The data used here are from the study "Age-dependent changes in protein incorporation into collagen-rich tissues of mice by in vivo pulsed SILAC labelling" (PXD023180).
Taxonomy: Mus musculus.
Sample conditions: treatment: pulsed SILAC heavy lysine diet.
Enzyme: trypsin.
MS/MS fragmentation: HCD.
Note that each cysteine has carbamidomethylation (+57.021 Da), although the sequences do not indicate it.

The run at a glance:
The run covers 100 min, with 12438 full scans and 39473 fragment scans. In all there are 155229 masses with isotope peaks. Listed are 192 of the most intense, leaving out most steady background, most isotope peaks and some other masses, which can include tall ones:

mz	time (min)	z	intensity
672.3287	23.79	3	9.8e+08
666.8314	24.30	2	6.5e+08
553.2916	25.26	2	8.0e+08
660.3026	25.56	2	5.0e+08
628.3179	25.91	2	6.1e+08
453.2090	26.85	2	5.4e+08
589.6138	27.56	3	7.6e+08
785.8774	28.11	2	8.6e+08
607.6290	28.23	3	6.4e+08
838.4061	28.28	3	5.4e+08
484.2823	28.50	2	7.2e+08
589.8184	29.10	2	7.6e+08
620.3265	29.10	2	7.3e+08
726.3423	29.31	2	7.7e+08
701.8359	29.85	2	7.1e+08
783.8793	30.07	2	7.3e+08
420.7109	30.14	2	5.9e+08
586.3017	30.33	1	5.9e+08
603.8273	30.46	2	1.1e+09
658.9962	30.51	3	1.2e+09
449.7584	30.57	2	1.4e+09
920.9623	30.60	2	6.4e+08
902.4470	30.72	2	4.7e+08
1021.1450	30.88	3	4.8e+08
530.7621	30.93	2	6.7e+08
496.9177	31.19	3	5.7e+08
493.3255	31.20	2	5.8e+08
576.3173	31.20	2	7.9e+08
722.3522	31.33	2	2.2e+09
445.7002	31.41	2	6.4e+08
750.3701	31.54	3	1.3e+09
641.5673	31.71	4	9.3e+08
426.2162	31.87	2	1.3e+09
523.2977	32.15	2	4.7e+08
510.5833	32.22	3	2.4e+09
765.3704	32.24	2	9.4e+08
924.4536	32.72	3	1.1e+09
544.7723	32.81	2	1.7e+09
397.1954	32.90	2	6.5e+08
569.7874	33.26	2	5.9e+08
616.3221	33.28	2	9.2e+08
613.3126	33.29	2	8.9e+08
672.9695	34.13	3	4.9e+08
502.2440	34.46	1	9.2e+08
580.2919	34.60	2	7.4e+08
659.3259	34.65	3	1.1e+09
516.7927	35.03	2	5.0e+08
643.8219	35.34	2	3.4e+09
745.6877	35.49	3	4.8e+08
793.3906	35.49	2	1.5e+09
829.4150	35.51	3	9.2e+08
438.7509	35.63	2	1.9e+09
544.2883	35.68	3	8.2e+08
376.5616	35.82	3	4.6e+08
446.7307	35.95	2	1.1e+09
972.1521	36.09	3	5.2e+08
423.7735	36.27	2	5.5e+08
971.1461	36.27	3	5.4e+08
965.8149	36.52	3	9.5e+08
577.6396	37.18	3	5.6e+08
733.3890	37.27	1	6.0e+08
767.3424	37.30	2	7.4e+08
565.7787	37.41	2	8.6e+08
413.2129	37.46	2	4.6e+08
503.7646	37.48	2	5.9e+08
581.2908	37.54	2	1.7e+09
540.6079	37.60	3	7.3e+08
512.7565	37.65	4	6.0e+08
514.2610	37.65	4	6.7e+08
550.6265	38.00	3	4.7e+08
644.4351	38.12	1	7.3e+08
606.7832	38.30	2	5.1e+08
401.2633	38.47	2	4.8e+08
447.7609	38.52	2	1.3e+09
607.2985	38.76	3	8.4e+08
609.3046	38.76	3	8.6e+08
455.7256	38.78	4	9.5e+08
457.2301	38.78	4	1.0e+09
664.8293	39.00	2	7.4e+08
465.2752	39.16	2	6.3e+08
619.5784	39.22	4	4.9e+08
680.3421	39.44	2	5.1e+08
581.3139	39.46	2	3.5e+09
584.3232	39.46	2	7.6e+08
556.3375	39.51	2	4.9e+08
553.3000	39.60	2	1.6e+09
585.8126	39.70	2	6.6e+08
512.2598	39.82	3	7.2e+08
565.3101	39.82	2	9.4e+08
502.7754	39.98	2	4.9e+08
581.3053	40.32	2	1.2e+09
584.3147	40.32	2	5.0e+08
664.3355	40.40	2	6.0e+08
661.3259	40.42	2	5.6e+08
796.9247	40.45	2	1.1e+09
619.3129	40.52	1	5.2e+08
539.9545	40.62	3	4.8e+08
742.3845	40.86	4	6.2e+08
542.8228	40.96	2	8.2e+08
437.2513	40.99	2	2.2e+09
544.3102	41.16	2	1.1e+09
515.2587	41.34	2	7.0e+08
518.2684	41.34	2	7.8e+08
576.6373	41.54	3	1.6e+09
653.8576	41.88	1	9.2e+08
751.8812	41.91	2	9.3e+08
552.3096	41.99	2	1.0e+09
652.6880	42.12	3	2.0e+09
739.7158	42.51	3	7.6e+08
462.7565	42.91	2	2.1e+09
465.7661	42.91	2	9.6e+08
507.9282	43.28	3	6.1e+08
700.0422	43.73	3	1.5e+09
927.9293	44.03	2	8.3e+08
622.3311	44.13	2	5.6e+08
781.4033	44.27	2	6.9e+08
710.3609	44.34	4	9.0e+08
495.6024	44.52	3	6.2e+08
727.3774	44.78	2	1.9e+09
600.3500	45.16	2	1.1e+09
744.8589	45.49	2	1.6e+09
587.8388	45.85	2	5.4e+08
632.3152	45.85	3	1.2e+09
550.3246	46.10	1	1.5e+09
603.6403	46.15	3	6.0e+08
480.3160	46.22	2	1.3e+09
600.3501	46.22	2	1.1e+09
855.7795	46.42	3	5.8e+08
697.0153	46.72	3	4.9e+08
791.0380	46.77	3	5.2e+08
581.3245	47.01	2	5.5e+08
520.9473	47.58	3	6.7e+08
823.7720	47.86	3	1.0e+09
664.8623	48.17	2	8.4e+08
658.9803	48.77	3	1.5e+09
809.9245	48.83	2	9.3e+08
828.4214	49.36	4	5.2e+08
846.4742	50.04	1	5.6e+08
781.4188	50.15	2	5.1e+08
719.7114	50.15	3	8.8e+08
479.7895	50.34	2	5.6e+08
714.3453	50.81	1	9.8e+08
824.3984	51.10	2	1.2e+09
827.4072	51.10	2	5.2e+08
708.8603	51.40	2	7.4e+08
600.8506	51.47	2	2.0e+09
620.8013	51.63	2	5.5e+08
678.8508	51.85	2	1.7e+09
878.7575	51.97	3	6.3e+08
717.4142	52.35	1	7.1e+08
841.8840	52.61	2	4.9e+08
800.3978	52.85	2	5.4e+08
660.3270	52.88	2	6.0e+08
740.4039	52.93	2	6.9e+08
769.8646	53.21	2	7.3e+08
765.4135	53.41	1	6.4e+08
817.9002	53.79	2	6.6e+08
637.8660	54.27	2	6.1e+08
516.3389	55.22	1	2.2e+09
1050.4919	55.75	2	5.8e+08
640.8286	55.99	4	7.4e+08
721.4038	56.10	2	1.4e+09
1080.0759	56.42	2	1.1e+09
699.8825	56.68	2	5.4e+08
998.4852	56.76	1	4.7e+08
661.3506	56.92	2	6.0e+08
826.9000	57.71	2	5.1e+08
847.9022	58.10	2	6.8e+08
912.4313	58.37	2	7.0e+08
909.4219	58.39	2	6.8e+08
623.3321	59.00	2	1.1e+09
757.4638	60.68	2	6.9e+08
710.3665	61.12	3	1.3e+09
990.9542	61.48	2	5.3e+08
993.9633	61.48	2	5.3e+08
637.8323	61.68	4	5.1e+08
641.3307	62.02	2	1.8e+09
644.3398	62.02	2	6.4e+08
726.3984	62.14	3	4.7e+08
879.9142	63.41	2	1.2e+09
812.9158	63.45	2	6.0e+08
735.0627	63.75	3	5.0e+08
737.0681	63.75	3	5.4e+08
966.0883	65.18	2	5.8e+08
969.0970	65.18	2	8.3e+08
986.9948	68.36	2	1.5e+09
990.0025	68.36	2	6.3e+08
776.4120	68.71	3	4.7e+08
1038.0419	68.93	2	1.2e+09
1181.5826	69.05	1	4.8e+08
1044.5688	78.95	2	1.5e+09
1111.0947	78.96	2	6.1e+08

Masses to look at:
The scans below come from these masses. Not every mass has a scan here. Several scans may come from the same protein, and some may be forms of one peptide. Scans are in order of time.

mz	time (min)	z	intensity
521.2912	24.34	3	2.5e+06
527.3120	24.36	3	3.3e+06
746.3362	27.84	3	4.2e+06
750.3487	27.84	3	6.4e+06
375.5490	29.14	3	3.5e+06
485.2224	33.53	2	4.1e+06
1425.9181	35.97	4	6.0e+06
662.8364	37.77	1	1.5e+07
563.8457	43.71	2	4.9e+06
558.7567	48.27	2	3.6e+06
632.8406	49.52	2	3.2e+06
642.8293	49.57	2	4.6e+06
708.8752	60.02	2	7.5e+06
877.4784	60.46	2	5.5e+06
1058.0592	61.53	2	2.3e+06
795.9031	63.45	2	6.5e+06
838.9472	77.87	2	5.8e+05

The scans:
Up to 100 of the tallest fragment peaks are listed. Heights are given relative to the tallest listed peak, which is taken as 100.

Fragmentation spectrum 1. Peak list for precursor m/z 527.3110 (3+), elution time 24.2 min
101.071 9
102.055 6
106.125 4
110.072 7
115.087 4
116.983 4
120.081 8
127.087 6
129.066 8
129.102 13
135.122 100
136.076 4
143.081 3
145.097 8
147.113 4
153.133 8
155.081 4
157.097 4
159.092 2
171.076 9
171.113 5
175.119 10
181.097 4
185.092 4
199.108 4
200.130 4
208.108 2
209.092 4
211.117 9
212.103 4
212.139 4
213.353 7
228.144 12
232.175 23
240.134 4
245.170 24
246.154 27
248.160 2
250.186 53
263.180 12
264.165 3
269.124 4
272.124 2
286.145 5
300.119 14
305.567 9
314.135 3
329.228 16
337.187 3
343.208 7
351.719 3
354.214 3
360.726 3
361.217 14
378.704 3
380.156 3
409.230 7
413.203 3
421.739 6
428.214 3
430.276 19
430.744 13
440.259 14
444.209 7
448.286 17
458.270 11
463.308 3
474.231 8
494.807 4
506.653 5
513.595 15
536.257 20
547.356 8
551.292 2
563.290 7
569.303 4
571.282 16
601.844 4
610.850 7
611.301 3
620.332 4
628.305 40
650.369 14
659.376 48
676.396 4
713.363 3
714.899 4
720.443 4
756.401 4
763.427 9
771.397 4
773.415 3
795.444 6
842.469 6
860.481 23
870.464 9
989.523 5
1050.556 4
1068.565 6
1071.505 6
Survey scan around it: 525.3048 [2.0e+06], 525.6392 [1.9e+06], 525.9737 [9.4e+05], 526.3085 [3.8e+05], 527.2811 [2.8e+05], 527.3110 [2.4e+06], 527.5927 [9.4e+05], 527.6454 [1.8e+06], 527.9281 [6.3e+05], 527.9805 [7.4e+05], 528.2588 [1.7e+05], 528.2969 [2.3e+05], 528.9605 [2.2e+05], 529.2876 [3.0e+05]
Interpreted peaks: y(1) +K[Label:13C(6)] (153.133); y(2) +P (250.186); y(4) +PT (448.286); y(5) +V (547.356); y(6) +E (676.396); y(7) +S (763.427); y(8) +P (860.481); y(8)^2+ (430.744); y(9) +E (989.523); y(11)^2+ +PK[Label:13C(6)] (610.850); y(12)^2+ +P (659.376); b(2) +K[Label:13C(6)]Q (263.180); b(6) (720.443); b(6)^2+ (360.726); y(1)-H2O (135.122); y(2)-H2O (232.175); y(4)-H2O (430.276); y(8)-H2O (842.469); y(8)-H2O^2+ (421.739); y(11)-H2O^2+ (601.844); y(12)-H2O^2+ (650.369); y(13)-NH3^2+ (714.899); b(2)-H2O (245.170); b(2)-NH3 (246.154); b(3)-NH3 (343.208); b(4)-NH3 (440.259); b(6)-H2O^2+ (351.719); int. EPS (314.135); int. PPK[Label:13C(6)] (329.228); int. PK[Label:13C(6)]E (361.217); int. PSEV (413.203); int. PPK[Label:13C(6)]E (458.270); int. PSEVPT (611.301); immonium Q (101.071); immonium E (102.055)
Best candidate: K[Label:13C(6)]QPPK[Label:13C(6)]EPSEVPTPK[Label:13C(6)] (0.99)
Protein: High mobility group protein HMG-I/HMG-Y (Q3TVP0)

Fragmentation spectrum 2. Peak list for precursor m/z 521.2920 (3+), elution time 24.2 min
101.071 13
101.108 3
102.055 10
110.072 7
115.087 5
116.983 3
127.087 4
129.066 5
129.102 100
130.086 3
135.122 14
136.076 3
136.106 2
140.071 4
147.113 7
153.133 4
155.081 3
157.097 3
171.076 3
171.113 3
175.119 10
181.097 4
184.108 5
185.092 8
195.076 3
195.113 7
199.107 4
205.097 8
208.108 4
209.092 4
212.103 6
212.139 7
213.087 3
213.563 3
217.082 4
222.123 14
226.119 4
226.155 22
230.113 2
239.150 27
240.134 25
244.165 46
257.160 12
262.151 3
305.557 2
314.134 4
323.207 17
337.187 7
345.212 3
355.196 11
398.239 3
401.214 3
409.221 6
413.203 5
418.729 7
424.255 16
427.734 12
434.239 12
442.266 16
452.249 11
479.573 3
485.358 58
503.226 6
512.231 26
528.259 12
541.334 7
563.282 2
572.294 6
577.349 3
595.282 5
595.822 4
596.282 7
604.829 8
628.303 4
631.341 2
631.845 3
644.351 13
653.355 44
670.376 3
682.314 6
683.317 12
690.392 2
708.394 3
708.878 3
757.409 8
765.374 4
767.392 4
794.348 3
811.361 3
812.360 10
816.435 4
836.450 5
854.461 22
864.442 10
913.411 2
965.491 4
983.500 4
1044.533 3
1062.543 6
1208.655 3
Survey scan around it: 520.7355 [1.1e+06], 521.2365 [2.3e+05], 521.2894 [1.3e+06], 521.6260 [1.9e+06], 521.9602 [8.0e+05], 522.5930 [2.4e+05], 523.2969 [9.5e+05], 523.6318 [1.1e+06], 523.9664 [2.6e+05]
Interpreted peaks: y(1) +K (147.113); y(2) +P (244.165); y(3) +T (345.212); y(4) +P (442.266); y(5) +V (541.334); y(6) +E (670.376); y(7) +S (757.409); y(8) +P (854.461); y(8)^2+ (427.734); y(9) +E (983.500); y(11) +PK (1208.655); y(11)^2+ (604.829); y(12)^2+ +P (653.355); b(2) +KQ (257.160); y(1)-H2O (129.102); y(1)-NH3 (130.086); y(2)-H2O (226.155); y(4)-H2O (424.255); y(8)-H2O (836.450); y(8)-H2O^2+ (418.729); y(9)-H2O (965.491); y(11)-H2O^2+ (595.822); y(12)-H2O^2+ (644.351); y(13)-NH3^2+ (708.878); b(2)-H2O (239.150); b(2)-NH3 (240.134); b(3)-NH3 (337.187); b(4)-NH3 (434.239); b(6)-H2O (690.392); a(1) (101.108); int. EPS (314.134); int. PPK (323.207); int. PKE (355.196); int. PSEV (413.203); int. PPKE (452.249); immonium Q (101.071); immonium E (102.055)
Best candidate: KQPPKEPSEVPTPK (0.99)
Protein: High mobility group protein HMG-I/HMG-Y (Q3TVP0)

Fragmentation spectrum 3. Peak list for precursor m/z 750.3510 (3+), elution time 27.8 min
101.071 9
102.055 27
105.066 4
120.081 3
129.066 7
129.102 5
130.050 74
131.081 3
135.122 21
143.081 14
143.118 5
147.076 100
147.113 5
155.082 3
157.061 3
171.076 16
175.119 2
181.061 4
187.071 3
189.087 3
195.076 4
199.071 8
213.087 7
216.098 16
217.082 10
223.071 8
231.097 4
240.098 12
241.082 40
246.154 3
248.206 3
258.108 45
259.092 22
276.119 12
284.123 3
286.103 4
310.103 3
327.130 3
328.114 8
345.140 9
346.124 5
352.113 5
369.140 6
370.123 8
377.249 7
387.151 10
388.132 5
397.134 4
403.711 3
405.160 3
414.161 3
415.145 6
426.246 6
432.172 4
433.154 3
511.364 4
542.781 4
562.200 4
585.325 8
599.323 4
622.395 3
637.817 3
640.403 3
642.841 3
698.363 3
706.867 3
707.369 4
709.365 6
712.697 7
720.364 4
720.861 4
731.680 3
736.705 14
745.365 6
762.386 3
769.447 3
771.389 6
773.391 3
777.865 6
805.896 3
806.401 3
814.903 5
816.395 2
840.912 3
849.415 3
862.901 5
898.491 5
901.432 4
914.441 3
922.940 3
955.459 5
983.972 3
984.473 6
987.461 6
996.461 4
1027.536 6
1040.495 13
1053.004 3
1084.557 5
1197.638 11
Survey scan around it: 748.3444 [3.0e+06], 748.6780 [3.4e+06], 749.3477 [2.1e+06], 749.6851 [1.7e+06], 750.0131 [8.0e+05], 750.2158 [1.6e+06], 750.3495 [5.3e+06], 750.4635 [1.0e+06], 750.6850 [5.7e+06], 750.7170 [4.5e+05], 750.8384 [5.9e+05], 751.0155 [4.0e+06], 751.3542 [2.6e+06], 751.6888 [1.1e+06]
Interpreted peaks: y(1) +Q (147.076); y(2) +E (276.119); y(3) +E (405.160); b(2) +K[Label:13C(6)]L (248.206); b(3) +E (377.249); b(4) +K[Label:13C(6)] (511.364); b(5) +E (640.403); b(6) +E (769.447); b(7) +E (898.491); b(8) +E (1027.536); b(9) +G (1084.557); b(9)^2+ (542.781); b(10) +I (1197.638); b(10)^2+ (599.323); b(11)^2+ +S (642.841); b(12)^2+ +Q (706.867); b(13)^2+ +E (771.389); b(14)^2+ +S (814.903); b(16)^2+ +SE (922.940); b(17)^2+ +E (987.461); y(1)-H2O (129.066); y(1)-NH3 (130.050); y(2)-H2O (258.108); y(2)-NH3 (259.092); y(3)-H2O (387.151); y(3)-NH3 (388.132); b(5)-H2O (622.395); b(13)-H2O^2+ (762.386); b(14)-H2O^2+ (805.896); b(14)-NH3^2+ (806.401); b(15)-H2O^2+ (849.415); int. EG (187.071); int. ES-CO (189.087); int. ES-H2O (199.071); int. SQ (216.098); int. ES (217.082); int. SQE-H2O (327.130); int. SEE-H2O (328.114); int. SQE (345.140); int. SEE (346.124); int. SQES (432.172); int. ESSE (433.154); immonium Q (101.071); immonium E (102.055); b(12)^2+ M+1 (707.369)
Best candidate: K[Label:13C(6)]LEK[Label:13C(6)]EEEEGISQESSEEEQ (0.99)
Protein: High mobility group protein HMG-I/HMG-Y (Q3TVP0)

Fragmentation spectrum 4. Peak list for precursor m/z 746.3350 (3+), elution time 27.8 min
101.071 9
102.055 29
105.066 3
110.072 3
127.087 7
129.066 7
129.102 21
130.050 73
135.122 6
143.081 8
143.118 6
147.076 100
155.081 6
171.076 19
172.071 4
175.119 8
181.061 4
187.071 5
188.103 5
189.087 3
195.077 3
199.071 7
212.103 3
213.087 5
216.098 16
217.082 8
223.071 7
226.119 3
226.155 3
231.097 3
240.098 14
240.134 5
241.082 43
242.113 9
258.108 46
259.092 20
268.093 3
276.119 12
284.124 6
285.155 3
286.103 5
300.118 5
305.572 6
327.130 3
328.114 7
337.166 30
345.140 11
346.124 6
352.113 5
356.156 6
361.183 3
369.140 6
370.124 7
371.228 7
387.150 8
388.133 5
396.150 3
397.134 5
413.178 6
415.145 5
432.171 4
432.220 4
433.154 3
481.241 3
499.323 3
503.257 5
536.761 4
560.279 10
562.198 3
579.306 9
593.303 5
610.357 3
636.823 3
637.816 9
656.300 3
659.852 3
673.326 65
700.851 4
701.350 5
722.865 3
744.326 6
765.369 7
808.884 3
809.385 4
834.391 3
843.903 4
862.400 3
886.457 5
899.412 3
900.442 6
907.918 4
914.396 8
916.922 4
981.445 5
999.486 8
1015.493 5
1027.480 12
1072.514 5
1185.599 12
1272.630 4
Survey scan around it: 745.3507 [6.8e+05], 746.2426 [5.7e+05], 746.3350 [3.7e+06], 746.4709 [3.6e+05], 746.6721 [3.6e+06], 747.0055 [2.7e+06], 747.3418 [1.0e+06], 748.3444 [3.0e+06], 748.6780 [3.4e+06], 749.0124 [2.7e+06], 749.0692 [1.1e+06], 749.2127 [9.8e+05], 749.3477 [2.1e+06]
Compared with scan 3, the neutral mass is about 12.05 Da lighter. Shared peaks include scan 3's y(1) and y(2). Moved by the same mass, divided by the ion's charge: scan 3's b(4) to 499.323, b(7) to 886.457, b(8) to 1015.493, b(9) to 1072.514, b(9)^2+ to 536.761.
Interpreted peaks: y(1) +Q (147.076); y(2) +E (276.119); b(3) +KLE (371.228); b(4) +K (499.323); b(7) +EEE (886.457); b(8) +E (1015.493); b(9) +G (1072.514); b(9)^2+ (536.761); b(10) +I (1185.599); b(10)^2+ (593.303); b(11) +S (1272.630); b(11)^2+ (636.823); b(12)^2+ +Q (700.851); b(13)^2+ +E (765.369); b(14)^2+ +S (808.884); b(16)^2+ +SE (916.922); b(17)^2+ +E (981.445); y(1)-H2O (129.066); y(1)-NH3 (130.050); y(2)-H2O (258.108); y(2)-NH3 (259.092); y(3)-H2O (387.150); y(3)-NH3 (388.133); b(5)-H2O (610.357); b(16)-H2O^2+ (907.918); int. SQE-H2O (327.130); int. SEE-H2O (328.114); int. SQE (345.140); int. SEE (346.124); int. SQES (432.171); int. ESSE (433.154); immonium Q (101.071); immonium E (102.055); b(12)^2+ M+1 (701.350); b(14)^2+ M+1 (809.385)
Best candidate: KLEKEEEEGISQESSEEEQ (0.99)
Protein: High mobility group protein HMG-I/HMG-Y (Q3TVP0)

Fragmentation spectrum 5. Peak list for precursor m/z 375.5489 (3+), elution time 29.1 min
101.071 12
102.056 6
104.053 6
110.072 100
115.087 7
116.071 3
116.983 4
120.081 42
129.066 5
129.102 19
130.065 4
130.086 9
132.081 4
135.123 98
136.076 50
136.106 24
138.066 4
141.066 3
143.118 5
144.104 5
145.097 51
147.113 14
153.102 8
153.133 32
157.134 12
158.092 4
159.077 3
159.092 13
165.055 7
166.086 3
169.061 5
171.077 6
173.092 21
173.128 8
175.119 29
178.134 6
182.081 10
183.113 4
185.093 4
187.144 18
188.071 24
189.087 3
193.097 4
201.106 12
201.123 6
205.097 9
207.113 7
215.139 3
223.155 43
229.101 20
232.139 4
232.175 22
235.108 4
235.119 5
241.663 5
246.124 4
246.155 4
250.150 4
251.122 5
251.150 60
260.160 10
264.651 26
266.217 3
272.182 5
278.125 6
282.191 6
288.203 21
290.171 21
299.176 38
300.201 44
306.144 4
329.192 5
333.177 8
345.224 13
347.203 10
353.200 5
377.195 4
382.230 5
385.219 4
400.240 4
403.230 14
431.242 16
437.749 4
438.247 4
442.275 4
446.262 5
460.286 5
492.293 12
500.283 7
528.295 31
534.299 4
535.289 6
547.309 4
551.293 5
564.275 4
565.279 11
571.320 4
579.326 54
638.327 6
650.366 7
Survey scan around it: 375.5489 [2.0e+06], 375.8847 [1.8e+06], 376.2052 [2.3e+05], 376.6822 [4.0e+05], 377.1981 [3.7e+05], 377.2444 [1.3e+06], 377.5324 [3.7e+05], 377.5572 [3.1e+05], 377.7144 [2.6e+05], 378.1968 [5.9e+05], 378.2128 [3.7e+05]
Interpreted peaks: y(1) +K[Label:13C(6)] (153.133); y(2) +F (300.201); y(3) +M (431.242); y(4) +P (528.295); y(4)^2+ (264.651); y(7)^2+ +PK[Label:13C(6)]D (437.749); b(2) +HL (251.150); b(4)^2+ +PK[Label:13C(6)] (241.663); b(5)^2+ +D (299.176); y(1)-H2O (135.123); y(1)-NH3 (136.106); y(2)-H2O (282.191); b(5)-H2O^2+ (290.171); a(2) (223.155); int. PK[Label:13C(6)]D (347.203); int. LPK[Label:13C(6)]D (460.286); immonium M (104.053); immonium H (110.072); immonium F (120.081); y(7)^2+ M+1 (438.247)
Best candidate: HLPK[Label:13C(6)]DPMFK[Label:13C(6)] (0.99)
Protein: Citrate synthase, mitochondrial (Cs, Q9CZU6)

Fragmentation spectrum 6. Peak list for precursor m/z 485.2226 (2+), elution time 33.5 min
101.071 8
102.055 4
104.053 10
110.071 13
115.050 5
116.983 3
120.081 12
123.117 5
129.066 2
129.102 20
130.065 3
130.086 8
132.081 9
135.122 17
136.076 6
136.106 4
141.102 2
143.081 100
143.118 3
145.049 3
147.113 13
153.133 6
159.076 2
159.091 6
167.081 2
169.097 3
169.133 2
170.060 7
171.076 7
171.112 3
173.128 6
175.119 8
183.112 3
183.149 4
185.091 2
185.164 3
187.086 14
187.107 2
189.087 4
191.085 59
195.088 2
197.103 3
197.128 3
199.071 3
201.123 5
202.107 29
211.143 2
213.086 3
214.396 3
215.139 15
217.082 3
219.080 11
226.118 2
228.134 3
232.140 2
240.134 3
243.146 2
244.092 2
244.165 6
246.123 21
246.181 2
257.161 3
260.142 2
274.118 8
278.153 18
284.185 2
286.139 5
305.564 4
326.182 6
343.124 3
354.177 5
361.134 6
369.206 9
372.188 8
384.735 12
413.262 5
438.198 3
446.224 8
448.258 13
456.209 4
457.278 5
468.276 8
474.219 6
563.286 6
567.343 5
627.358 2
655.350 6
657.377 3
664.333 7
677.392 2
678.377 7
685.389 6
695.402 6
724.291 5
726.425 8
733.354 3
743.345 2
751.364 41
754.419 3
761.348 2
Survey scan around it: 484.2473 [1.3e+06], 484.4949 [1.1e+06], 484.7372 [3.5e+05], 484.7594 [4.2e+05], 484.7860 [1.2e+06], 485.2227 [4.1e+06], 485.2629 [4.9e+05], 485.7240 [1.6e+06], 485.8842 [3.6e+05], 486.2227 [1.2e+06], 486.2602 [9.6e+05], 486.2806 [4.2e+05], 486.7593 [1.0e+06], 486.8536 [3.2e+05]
Interpreted peaks: y(1) +K (147.113); y(2) +M (278.153); y(4) +GL (448.258); y(5) +D (563.286); y(6) +T (664.333); y(7) +S (751.364); b(2) +SM (219.080); y(1)-H2O (129.102); y(1)-NH3 (130.086); y(2)-H2O (260.142); y(7)-H2O (733.354); a(2) (191.085); int. DGL (286.139); int. STDG (361.134); immonium M (104.053)
Best candidate: SMSTDGLMK (0.99)
Protein: Citrate synthase, mitochondrial (Cs, Q9CZU6)

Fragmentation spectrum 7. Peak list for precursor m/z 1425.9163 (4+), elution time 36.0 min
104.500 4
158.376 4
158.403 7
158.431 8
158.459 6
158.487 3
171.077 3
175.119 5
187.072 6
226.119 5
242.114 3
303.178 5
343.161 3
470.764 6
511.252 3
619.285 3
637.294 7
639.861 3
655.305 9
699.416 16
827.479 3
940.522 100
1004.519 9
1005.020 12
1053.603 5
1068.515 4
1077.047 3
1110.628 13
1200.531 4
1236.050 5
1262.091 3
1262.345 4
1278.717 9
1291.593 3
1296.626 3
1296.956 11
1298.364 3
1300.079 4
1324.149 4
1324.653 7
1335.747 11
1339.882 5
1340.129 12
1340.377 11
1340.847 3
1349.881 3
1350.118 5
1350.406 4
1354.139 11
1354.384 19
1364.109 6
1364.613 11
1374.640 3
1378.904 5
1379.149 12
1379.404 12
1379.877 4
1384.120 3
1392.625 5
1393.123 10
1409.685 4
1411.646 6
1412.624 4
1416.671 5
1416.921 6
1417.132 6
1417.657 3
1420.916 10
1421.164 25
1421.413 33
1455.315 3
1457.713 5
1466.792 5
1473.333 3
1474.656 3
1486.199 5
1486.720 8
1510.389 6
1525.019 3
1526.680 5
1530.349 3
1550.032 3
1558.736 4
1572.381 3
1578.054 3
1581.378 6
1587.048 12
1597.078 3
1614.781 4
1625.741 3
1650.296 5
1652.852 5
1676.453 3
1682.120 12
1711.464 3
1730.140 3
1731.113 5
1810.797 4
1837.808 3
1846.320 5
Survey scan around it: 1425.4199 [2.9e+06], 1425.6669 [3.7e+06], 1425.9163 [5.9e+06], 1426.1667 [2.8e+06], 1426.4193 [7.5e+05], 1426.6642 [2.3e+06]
Interpreted peaks: nothing assigned
Best candidate: no confident match

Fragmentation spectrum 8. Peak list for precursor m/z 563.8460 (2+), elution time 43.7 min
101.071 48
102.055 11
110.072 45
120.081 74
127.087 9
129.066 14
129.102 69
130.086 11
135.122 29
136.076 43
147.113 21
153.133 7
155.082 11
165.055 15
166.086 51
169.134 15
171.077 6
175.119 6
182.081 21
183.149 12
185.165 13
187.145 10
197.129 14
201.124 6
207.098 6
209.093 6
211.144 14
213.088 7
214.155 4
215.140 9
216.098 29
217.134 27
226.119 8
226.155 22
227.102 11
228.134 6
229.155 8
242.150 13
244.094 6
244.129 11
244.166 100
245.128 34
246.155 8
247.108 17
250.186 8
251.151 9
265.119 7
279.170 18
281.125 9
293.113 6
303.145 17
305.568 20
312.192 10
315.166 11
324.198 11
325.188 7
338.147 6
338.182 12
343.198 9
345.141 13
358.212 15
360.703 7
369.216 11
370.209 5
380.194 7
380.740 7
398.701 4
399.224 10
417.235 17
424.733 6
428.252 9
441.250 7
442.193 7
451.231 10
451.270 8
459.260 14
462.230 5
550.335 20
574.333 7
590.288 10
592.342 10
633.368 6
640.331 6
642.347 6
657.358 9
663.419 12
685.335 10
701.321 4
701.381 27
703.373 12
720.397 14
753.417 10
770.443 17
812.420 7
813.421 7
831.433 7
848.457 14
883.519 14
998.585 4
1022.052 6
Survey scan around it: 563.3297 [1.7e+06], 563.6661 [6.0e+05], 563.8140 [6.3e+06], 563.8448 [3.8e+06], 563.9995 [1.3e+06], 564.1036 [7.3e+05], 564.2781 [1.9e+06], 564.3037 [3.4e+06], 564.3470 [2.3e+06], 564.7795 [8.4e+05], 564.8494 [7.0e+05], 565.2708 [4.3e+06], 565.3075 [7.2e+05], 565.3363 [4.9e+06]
Interpreted peaks: y(1) +K (147.113); y(2) +P (244.166); y(9) (998.585); b(2) +KD (244.129); b(3) +V (343.198); b(6) +LSN (657.358); b(7) +L (770.443); b(8) +I (883.519); y(1)-H2O (129.102); y(1)-NH3 (130.086); y(2)-H2O (226.155); b(2)-H2O (226.119); b(2)-NH3 (227.102); b(3)-H2O (325.188); b(6)-NH3 (640.331); b(7)-NH3 (753.417)
Best candidate: KDVLSNLIPK (0.99)
Protein: Citrate synthase, mitochondrial (Cs, Q9CZU6)

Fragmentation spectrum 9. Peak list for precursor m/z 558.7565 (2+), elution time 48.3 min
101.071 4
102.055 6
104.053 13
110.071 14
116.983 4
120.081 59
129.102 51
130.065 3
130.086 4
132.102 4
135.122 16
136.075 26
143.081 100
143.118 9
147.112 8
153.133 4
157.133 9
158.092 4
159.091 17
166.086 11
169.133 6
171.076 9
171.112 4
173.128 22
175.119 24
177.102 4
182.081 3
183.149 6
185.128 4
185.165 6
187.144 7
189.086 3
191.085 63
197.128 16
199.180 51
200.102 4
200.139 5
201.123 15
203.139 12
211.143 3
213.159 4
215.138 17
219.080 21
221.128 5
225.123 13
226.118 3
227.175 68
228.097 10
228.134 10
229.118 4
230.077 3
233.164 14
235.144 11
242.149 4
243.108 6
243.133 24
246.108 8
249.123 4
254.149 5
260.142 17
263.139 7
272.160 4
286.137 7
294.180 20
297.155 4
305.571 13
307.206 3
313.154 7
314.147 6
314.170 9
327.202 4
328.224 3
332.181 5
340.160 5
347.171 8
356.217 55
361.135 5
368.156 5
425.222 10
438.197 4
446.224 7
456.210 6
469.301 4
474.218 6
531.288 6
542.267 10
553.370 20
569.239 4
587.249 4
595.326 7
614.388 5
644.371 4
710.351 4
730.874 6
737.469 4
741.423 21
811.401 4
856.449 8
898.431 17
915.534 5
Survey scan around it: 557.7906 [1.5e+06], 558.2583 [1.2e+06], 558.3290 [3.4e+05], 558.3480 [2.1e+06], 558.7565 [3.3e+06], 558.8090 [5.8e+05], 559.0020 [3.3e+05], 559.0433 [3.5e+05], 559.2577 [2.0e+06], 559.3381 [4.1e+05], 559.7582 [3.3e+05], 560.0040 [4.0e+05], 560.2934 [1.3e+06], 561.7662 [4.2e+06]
Compared with scan 6, the neutral mass is about 147.07 Da heavier. The peaks in common include that scan's b(2). Shifted by that mass: scan 6's y(1) to 294.180 (y(2) here), y(2) to 425.222 (y(3) here), y(4) to 595.326 (y(5) here), y(5) to 710.351 (y(6) here), y(6) to 811.401 (y(7) here).
Interpreted peaks: y(1) +F (166.086); y(2) +K (294.180); y(3) +M (425.222); y(5) +GL (595.326); y(6) +D (710.351); y(7) +T (811.401); y(8) +S (898.431); b(2) +SM (219.080); y(6)-NH3^2+ (347.171); a(2) (191.085); immonium M (104.053); immonium F (120.081)
Best candidate: SMSTDGLMKF (0.90)
Protein: Citrate synthase, mitochondrial (Cs, Q9CZU6)

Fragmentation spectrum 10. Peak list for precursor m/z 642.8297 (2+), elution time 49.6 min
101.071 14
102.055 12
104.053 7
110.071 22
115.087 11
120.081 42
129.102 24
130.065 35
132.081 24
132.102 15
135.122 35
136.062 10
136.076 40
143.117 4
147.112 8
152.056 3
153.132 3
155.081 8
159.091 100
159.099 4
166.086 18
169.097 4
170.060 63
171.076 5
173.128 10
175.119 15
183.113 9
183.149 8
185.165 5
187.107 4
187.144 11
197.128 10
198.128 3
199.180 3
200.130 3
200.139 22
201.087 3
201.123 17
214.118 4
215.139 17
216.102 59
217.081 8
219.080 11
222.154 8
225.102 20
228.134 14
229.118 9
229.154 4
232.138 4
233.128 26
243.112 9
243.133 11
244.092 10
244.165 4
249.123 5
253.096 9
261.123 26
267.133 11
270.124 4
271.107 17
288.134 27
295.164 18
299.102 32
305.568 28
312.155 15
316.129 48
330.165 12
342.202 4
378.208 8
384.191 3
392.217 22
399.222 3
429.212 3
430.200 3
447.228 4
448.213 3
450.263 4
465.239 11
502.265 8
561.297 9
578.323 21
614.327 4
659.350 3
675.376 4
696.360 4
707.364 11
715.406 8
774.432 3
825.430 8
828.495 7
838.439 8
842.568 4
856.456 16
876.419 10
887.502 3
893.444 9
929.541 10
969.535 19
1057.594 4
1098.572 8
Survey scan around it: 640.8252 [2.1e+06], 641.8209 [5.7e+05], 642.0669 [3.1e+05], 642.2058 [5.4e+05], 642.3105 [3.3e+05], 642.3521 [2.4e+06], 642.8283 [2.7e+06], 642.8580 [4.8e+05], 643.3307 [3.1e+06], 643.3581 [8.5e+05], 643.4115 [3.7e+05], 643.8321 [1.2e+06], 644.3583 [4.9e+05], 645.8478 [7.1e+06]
Interpreted peaks: y(1) +L (132.102); y(2) +Y (295.164); y(3) +P (392.217); y(7) (856.456); y(8) +L (969.535); y(9) +E (1098.572); b(2) +WE (316.129); b(3) +L (429.212); b(7) (893.444); b(7)^2+ (447.228); y(4)-H2O (502.265); y(7)-H2O (838.439); b(7)-NH3 (876.419); a(2) (288.134); int. ELS-H2O (312.155); int. ELS (330.165); int. K[Label:13C(6)]DQ (378.208); int. LSK[Label:13C(6)]D (450.263); int. SK[Label:13C(6)]DQ (465.239); immonium Q (101.071); immonium E (102.055); immonium Y (136.076); immonium W (159.091)
Best candidate: WELSK[Label:13C(6)]DQPYL (0.99)
Protein: NADH dehydrogenase [ubiquinone] 1 alpha subcomplex subunit 7 (Ndufa7, Q9Z1P6)

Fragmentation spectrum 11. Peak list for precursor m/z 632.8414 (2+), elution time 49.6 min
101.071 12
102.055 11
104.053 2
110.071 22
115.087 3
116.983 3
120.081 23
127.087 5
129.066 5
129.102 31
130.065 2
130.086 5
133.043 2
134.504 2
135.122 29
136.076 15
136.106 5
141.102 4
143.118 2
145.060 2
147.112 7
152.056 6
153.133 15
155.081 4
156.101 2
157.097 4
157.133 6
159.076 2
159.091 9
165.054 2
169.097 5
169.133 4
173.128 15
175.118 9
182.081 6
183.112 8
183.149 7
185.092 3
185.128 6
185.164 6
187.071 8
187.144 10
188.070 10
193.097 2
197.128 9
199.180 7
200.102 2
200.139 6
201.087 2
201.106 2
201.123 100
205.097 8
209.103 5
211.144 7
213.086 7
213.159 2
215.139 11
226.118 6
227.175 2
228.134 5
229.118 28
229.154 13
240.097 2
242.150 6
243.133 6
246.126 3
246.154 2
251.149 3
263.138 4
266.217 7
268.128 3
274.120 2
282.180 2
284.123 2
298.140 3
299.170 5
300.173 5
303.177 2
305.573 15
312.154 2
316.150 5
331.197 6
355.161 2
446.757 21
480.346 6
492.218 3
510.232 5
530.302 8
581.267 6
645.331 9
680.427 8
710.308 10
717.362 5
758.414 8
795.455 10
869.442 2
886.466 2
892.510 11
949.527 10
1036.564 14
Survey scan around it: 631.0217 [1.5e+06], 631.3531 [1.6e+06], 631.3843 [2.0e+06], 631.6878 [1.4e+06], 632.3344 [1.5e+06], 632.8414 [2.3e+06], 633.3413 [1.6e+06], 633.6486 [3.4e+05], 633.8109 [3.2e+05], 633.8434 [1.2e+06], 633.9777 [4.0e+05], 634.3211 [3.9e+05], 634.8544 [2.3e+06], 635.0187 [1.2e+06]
Interpreted peaks: y(1) +K[Label:13C(6)] (153.133); y(2) +L (266.217); y(4) +TL (480.346); y(6) +AE (680.427); y(7) +D (795.455); y(8) +P (892.510); y(8)^2+ (446.757); y(9) +G (949.527); y(10) +S (1036.564); b(2) +DL (229.118); b(3) +S (316.150); y(1)-H2O (135.122); y(1)-NH3 (136.106); b(3)-H2O (298.140); b(4)-H2O (355.161); a(2) (201.123); int. PDA (284.123); immonium E (102.055)
Best candidate: DLSGPDAETLLK[Label:13C(6)] (0.99)
Protein: Tyrosine-protein phosphatase non-receptor type 6 (Ptpn6, P29351)

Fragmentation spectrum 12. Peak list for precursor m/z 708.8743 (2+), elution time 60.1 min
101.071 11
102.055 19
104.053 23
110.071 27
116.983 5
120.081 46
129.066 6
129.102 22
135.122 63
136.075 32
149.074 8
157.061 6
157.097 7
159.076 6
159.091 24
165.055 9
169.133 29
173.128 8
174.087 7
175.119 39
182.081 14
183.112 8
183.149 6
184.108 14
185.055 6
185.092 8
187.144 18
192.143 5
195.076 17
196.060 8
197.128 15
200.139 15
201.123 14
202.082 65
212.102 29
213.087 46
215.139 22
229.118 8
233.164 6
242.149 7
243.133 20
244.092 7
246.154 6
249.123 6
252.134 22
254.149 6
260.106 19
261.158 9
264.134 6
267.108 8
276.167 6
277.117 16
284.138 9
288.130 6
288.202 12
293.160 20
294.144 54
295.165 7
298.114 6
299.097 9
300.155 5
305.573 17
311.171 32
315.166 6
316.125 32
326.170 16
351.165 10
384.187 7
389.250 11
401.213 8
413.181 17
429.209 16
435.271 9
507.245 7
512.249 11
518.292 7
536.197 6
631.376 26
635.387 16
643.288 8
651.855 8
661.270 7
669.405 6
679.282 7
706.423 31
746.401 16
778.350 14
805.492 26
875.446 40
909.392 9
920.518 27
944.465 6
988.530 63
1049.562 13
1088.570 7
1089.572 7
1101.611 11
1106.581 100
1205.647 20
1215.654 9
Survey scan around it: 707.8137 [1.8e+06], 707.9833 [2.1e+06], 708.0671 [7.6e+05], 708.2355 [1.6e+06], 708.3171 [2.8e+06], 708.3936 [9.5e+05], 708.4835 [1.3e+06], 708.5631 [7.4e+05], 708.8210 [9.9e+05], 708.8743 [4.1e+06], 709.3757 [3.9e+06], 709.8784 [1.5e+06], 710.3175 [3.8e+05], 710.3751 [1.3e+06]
Interpreted peaks: y(1) +R (175.119); y(2) +L (288.202); y(3) +T (389.250); y(4) +E (518.292); y(5) +L (631.376); y(6) +D (746.401); y(7) +E (875.446); y(8) +L (988.530); y(9) +I (1101.611); y(10) +N (1215.654); b(2) +NS (202.082); b(3) +N (316.125); b(4) +I (429.209); b(2)-NH3 (185.055); b(3)-H2O (298.114); b(3)-NH3 (299.097); a(2) (174.087); a(3) (288.130); a(4) (401.213); int. SNI (315.166); immonium E (102.055)
Best candidate: NSNILEDLETLR (0.99)
Protein: Coatomer subunit delta (Arcn1, Q5XJY5)

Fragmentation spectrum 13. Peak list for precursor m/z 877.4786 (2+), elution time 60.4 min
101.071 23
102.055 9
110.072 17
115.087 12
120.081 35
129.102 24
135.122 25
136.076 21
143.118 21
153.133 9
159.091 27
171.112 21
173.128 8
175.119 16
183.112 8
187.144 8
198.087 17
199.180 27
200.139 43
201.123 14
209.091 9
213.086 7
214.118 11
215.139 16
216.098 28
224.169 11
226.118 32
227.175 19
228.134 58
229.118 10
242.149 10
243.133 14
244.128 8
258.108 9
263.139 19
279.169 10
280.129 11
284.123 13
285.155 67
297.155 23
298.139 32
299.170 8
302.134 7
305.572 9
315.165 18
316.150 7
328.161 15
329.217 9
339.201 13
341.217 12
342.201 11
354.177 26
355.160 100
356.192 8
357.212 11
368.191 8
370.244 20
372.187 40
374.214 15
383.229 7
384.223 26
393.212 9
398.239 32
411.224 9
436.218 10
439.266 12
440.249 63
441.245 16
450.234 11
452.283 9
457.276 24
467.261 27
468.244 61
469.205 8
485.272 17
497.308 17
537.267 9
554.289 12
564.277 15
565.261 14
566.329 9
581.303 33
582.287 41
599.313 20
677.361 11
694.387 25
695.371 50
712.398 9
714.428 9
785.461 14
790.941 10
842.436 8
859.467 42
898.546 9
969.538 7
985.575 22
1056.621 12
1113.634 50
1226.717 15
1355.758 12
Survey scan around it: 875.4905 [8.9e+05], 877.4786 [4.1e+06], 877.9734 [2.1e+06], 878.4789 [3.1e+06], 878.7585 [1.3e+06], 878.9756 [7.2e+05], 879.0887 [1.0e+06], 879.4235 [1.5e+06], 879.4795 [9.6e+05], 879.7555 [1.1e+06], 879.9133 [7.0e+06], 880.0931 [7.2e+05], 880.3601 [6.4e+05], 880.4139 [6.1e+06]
Interpreted peaks: nothing assigned
Best candidate: none found

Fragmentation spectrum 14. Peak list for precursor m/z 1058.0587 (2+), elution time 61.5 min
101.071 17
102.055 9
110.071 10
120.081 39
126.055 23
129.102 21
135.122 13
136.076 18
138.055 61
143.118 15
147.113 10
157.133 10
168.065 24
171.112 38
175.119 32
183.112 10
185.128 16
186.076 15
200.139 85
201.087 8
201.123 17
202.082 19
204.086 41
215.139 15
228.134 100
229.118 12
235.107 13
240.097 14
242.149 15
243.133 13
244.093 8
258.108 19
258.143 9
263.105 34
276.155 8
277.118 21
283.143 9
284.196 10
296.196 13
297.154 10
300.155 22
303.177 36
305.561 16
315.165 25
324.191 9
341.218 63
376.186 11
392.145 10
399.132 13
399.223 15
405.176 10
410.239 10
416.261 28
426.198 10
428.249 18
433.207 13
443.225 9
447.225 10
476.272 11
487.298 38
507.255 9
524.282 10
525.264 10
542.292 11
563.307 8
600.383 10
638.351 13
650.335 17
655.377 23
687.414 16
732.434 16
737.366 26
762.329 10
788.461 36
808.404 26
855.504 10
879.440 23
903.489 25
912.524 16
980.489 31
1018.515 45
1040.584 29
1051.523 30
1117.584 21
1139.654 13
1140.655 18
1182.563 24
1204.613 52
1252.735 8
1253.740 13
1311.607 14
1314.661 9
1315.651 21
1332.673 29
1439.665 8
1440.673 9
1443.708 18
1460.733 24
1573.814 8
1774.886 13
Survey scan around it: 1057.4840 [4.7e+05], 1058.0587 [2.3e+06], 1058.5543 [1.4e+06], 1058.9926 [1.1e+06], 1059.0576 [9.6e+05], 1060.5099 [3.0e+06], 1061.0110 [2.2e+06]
Interpreted peaks: y(1) +R (175.119); y(2) +Q (303.177); y(3) +I (416.261); y(4) +A (487.298); y(5) +L (600.383); y(6) +S (687.414); y(7) +T (788.461); y(8) +D (903.489); y(9) +D (1018.515); y(10) +V (1117.584); y(11) +S (1204.613); y(12) +Q (1332.673); y(13) +Q (1460.733); y(14) +L (1573.814); y(16) +SN (1774.886); b(2) +NL (228.134); b(3) +I (341.218); b(4) +S (428.249); b(5) +N (542.292); b(6) +L (655.377); y(12)-H2O (1314.661); y(12)-NH3 (1315.651); y(13)-NH3 (1443.708); y(16)-NH3^2+ (879.440); b(3)-NH3 (324.191); b(4)-H2O (410.239); b(5)-H2O (524.282); b(5)-NH3 (525.264); b(6)-NH3 (638.351); a(2) (200.139); int. LA-CO (157.133); int. IS-H2O (183.112); int. LA (185.128); int. IS (201.123); int. SN (202.082); int. LQ (242.149); int. ISN-H2O (297.154); int. ISN (315.165); int. SNLQ (443.225); immonium Q (101.071)
Best candidate: NLISNLQQSVDDTSLAIQR (0.99)
Protein: Collectin-12 (Colec12, Q8K4Q8)

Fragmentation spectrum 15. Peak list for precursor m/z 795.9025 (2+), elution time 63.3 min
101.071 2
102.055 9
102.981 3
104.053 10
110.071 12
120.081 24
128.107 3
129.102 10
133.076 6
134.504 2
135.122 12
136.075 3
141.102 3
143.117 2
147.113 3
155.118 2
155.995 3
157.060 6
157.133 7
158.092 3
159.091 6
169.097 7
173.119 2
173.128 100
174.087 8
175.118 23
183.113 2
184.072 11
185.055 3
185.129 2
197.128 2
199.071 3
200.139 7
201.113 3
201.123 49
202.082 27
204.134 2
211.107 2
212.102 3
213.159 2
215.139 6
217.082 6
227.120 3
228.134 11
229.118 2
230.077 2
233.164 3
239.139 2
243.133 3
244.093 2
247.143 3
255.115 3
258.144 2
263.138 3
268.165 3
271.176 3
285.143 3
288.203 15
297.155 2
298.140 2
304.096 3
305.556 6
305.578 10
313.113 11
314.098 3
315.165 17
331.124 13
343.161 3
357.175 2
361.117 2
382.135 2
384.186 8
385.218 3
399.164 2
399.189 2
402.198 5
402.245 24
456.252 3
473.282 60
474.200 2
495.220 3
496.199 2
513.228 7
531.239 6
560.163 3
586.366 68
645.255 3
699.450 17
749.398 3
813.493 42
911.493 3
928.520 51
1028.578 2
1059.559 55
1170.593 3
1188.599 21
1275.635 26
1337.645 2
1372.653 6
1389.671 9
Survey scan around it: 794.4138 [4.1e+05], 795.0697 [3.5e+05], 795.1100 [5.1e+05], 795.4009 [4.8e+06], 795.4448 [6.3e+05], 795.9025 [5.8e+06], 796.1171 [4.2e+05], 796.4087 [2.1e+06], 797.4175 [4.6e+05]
Interpreted peaks: nothing assigned
Best candidate: unknown

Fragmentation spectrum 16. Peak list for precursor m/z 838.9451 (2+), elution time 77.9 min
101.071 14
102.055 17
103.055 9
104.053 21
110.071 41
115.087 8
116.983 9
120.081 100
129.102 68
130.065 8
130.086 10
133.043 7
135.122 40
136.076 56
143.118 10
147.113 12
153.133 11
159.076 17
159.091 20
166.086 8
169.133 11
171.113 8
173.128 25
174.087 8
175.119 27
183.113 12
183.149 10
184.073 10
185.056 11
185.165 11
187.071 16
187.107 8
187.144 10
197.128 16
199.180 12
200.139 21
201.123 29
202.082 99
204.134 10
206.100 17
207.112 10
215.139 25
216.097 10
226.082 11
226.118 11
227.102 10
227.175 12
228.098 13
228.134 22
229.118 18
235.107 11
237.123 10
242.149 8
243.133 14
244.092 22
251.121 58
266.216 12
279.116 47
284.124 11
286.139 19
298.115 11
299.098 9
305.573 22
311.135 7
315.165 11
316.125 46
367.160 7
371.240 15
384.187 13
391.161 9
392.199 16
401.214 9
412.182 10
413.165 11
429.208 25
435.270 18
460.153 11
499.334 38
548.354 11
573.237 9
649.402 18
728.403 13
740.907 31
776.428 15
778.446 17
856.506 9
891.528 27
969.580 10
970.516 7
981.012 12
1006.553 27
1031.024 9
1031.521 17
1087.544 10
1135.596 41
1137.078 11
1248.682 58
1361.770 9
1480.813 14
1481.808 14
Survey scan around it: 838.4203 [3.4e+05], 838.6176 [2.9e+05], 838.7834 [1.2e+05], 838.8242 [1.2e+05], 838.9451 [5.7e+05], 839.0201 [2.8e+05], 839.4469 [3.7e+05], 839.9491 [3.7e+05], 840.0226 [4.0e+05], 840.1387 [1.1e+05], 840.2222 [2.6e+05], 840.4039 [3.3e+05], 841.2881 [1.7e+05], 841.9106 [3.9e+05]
Against scan 12, the neutral mass is about 260.14 Da heavier. The peaks in common include scan 12's b(2), b(3) and b(4). Moved by the same mass: that scan's y(1) to 435.270 (y(3) here), y(2) to 548.354 (y(4) here), y(3) to 649.402 (y(5) here), y(4) to 778.446 (y(6) here), y(5) to 891.528 (y(7) here).
Interpreted peaks: y(1) +F (166.086); y(3) +RL (435.270); y(4) +L (548.354); y(5) +T (649.402); y(6) +E (778.446); y(7) +L (891.528); y(8) +D (1006.553); y(9) +E (1135.596); y(10) +L (1248.682); y(11) +I (1361.770); b(2) +NS (202.082); b(3) +N (316.125); b(4) +I (429.208); b(2)-H2O (184.073); b(2)-NH3 (185.056); b(3)-H2O (298.115); b(3)-NH3 (299.098); b(4)-NH3 (412.182); a(2) (174.087); a(4) (401.214); int. SNI (315.165); int. TLR (371.240); immonium E (102.055); immonium F (120.081)
Best candidate: NSNILEDLETLRLF (0.99)
Protein: Coatomer subunit delta (Arcn1, Q5XJY5)

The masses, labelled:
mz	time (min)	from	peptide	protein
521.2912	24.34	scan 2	KQPPKEPSEVPTPK	High mobility group protein HMG-I/HMG-Y (Q3TVP0)
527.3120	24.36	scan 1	K[Label:13C(6)]QPPK[Label:13C(6)]EPSEVPTPK[Label:13C(6)]	High mobility group protein HMG-I/HMG-Y (Q3TVP0)
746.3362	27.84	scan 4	KLEKEEEEGISQESSEEEQ	High mobility group protein HMG-I/HMG-Y (Q3TVP0)
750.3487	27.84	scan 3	K[Label:13C(6)]LEK[Label:13C(6)]EEEEGISQESSEEEQ	High mobility group protein HMG-I/HMG-Y (Q3TVP0)
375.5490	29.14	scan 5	HLPK[Label:13C(6)]DPMFK[Label:13C(6)]	Cs
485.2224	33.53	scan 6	SMSTDGLMK	Cs
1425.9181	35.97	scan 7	not assigned	-
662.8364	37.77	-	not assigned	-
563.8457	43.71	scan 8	KDVLSNLIPK	Cs
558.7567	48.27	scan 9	SMSTDGLMKF	Cs
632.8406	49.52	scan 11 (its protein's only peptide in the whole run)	DLSGPDAETLLK[Label:13C(6)]	Ptpn6 (rests on one peptide)
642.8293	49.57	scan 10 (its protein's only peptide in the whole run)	WELSK[Label:13C(6)]DQPYL	Ndufa7 (rests on one peptide)
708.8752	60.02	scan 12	NSNILEDLETLR	Arcn1
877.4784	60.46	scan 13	not assigned	-
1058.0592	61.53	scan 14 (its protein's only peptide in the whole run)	NLISNLQQSVDDTSLAIQR	Colec12 (rests on one peptide)
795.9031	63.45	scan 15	not assigned	-
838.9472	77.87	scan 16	NSNILEDLETLRLF	Arcn1

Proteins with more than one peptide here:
- Scans 1, 2, 3 and 4: 2 peptides of High mobility group protein HMG-I/HMG-Y (Q3TVP0). These scans cover residues 31-44 and 78-96 of its 96 residues.
- Scans 5, 6, 8 and 9: 4 peptides of Citrate synthase, mitochondrial (Cs, Q9CZU6). These scans cover residues 34-43, 367-375 and 451-460 of its 464 residues.
- Scans 12 and 16: 2 peptides of Coatomer subunit delta (Arcn1, Q5XJY5). These scans cover residues 73-86 of its 511 residues.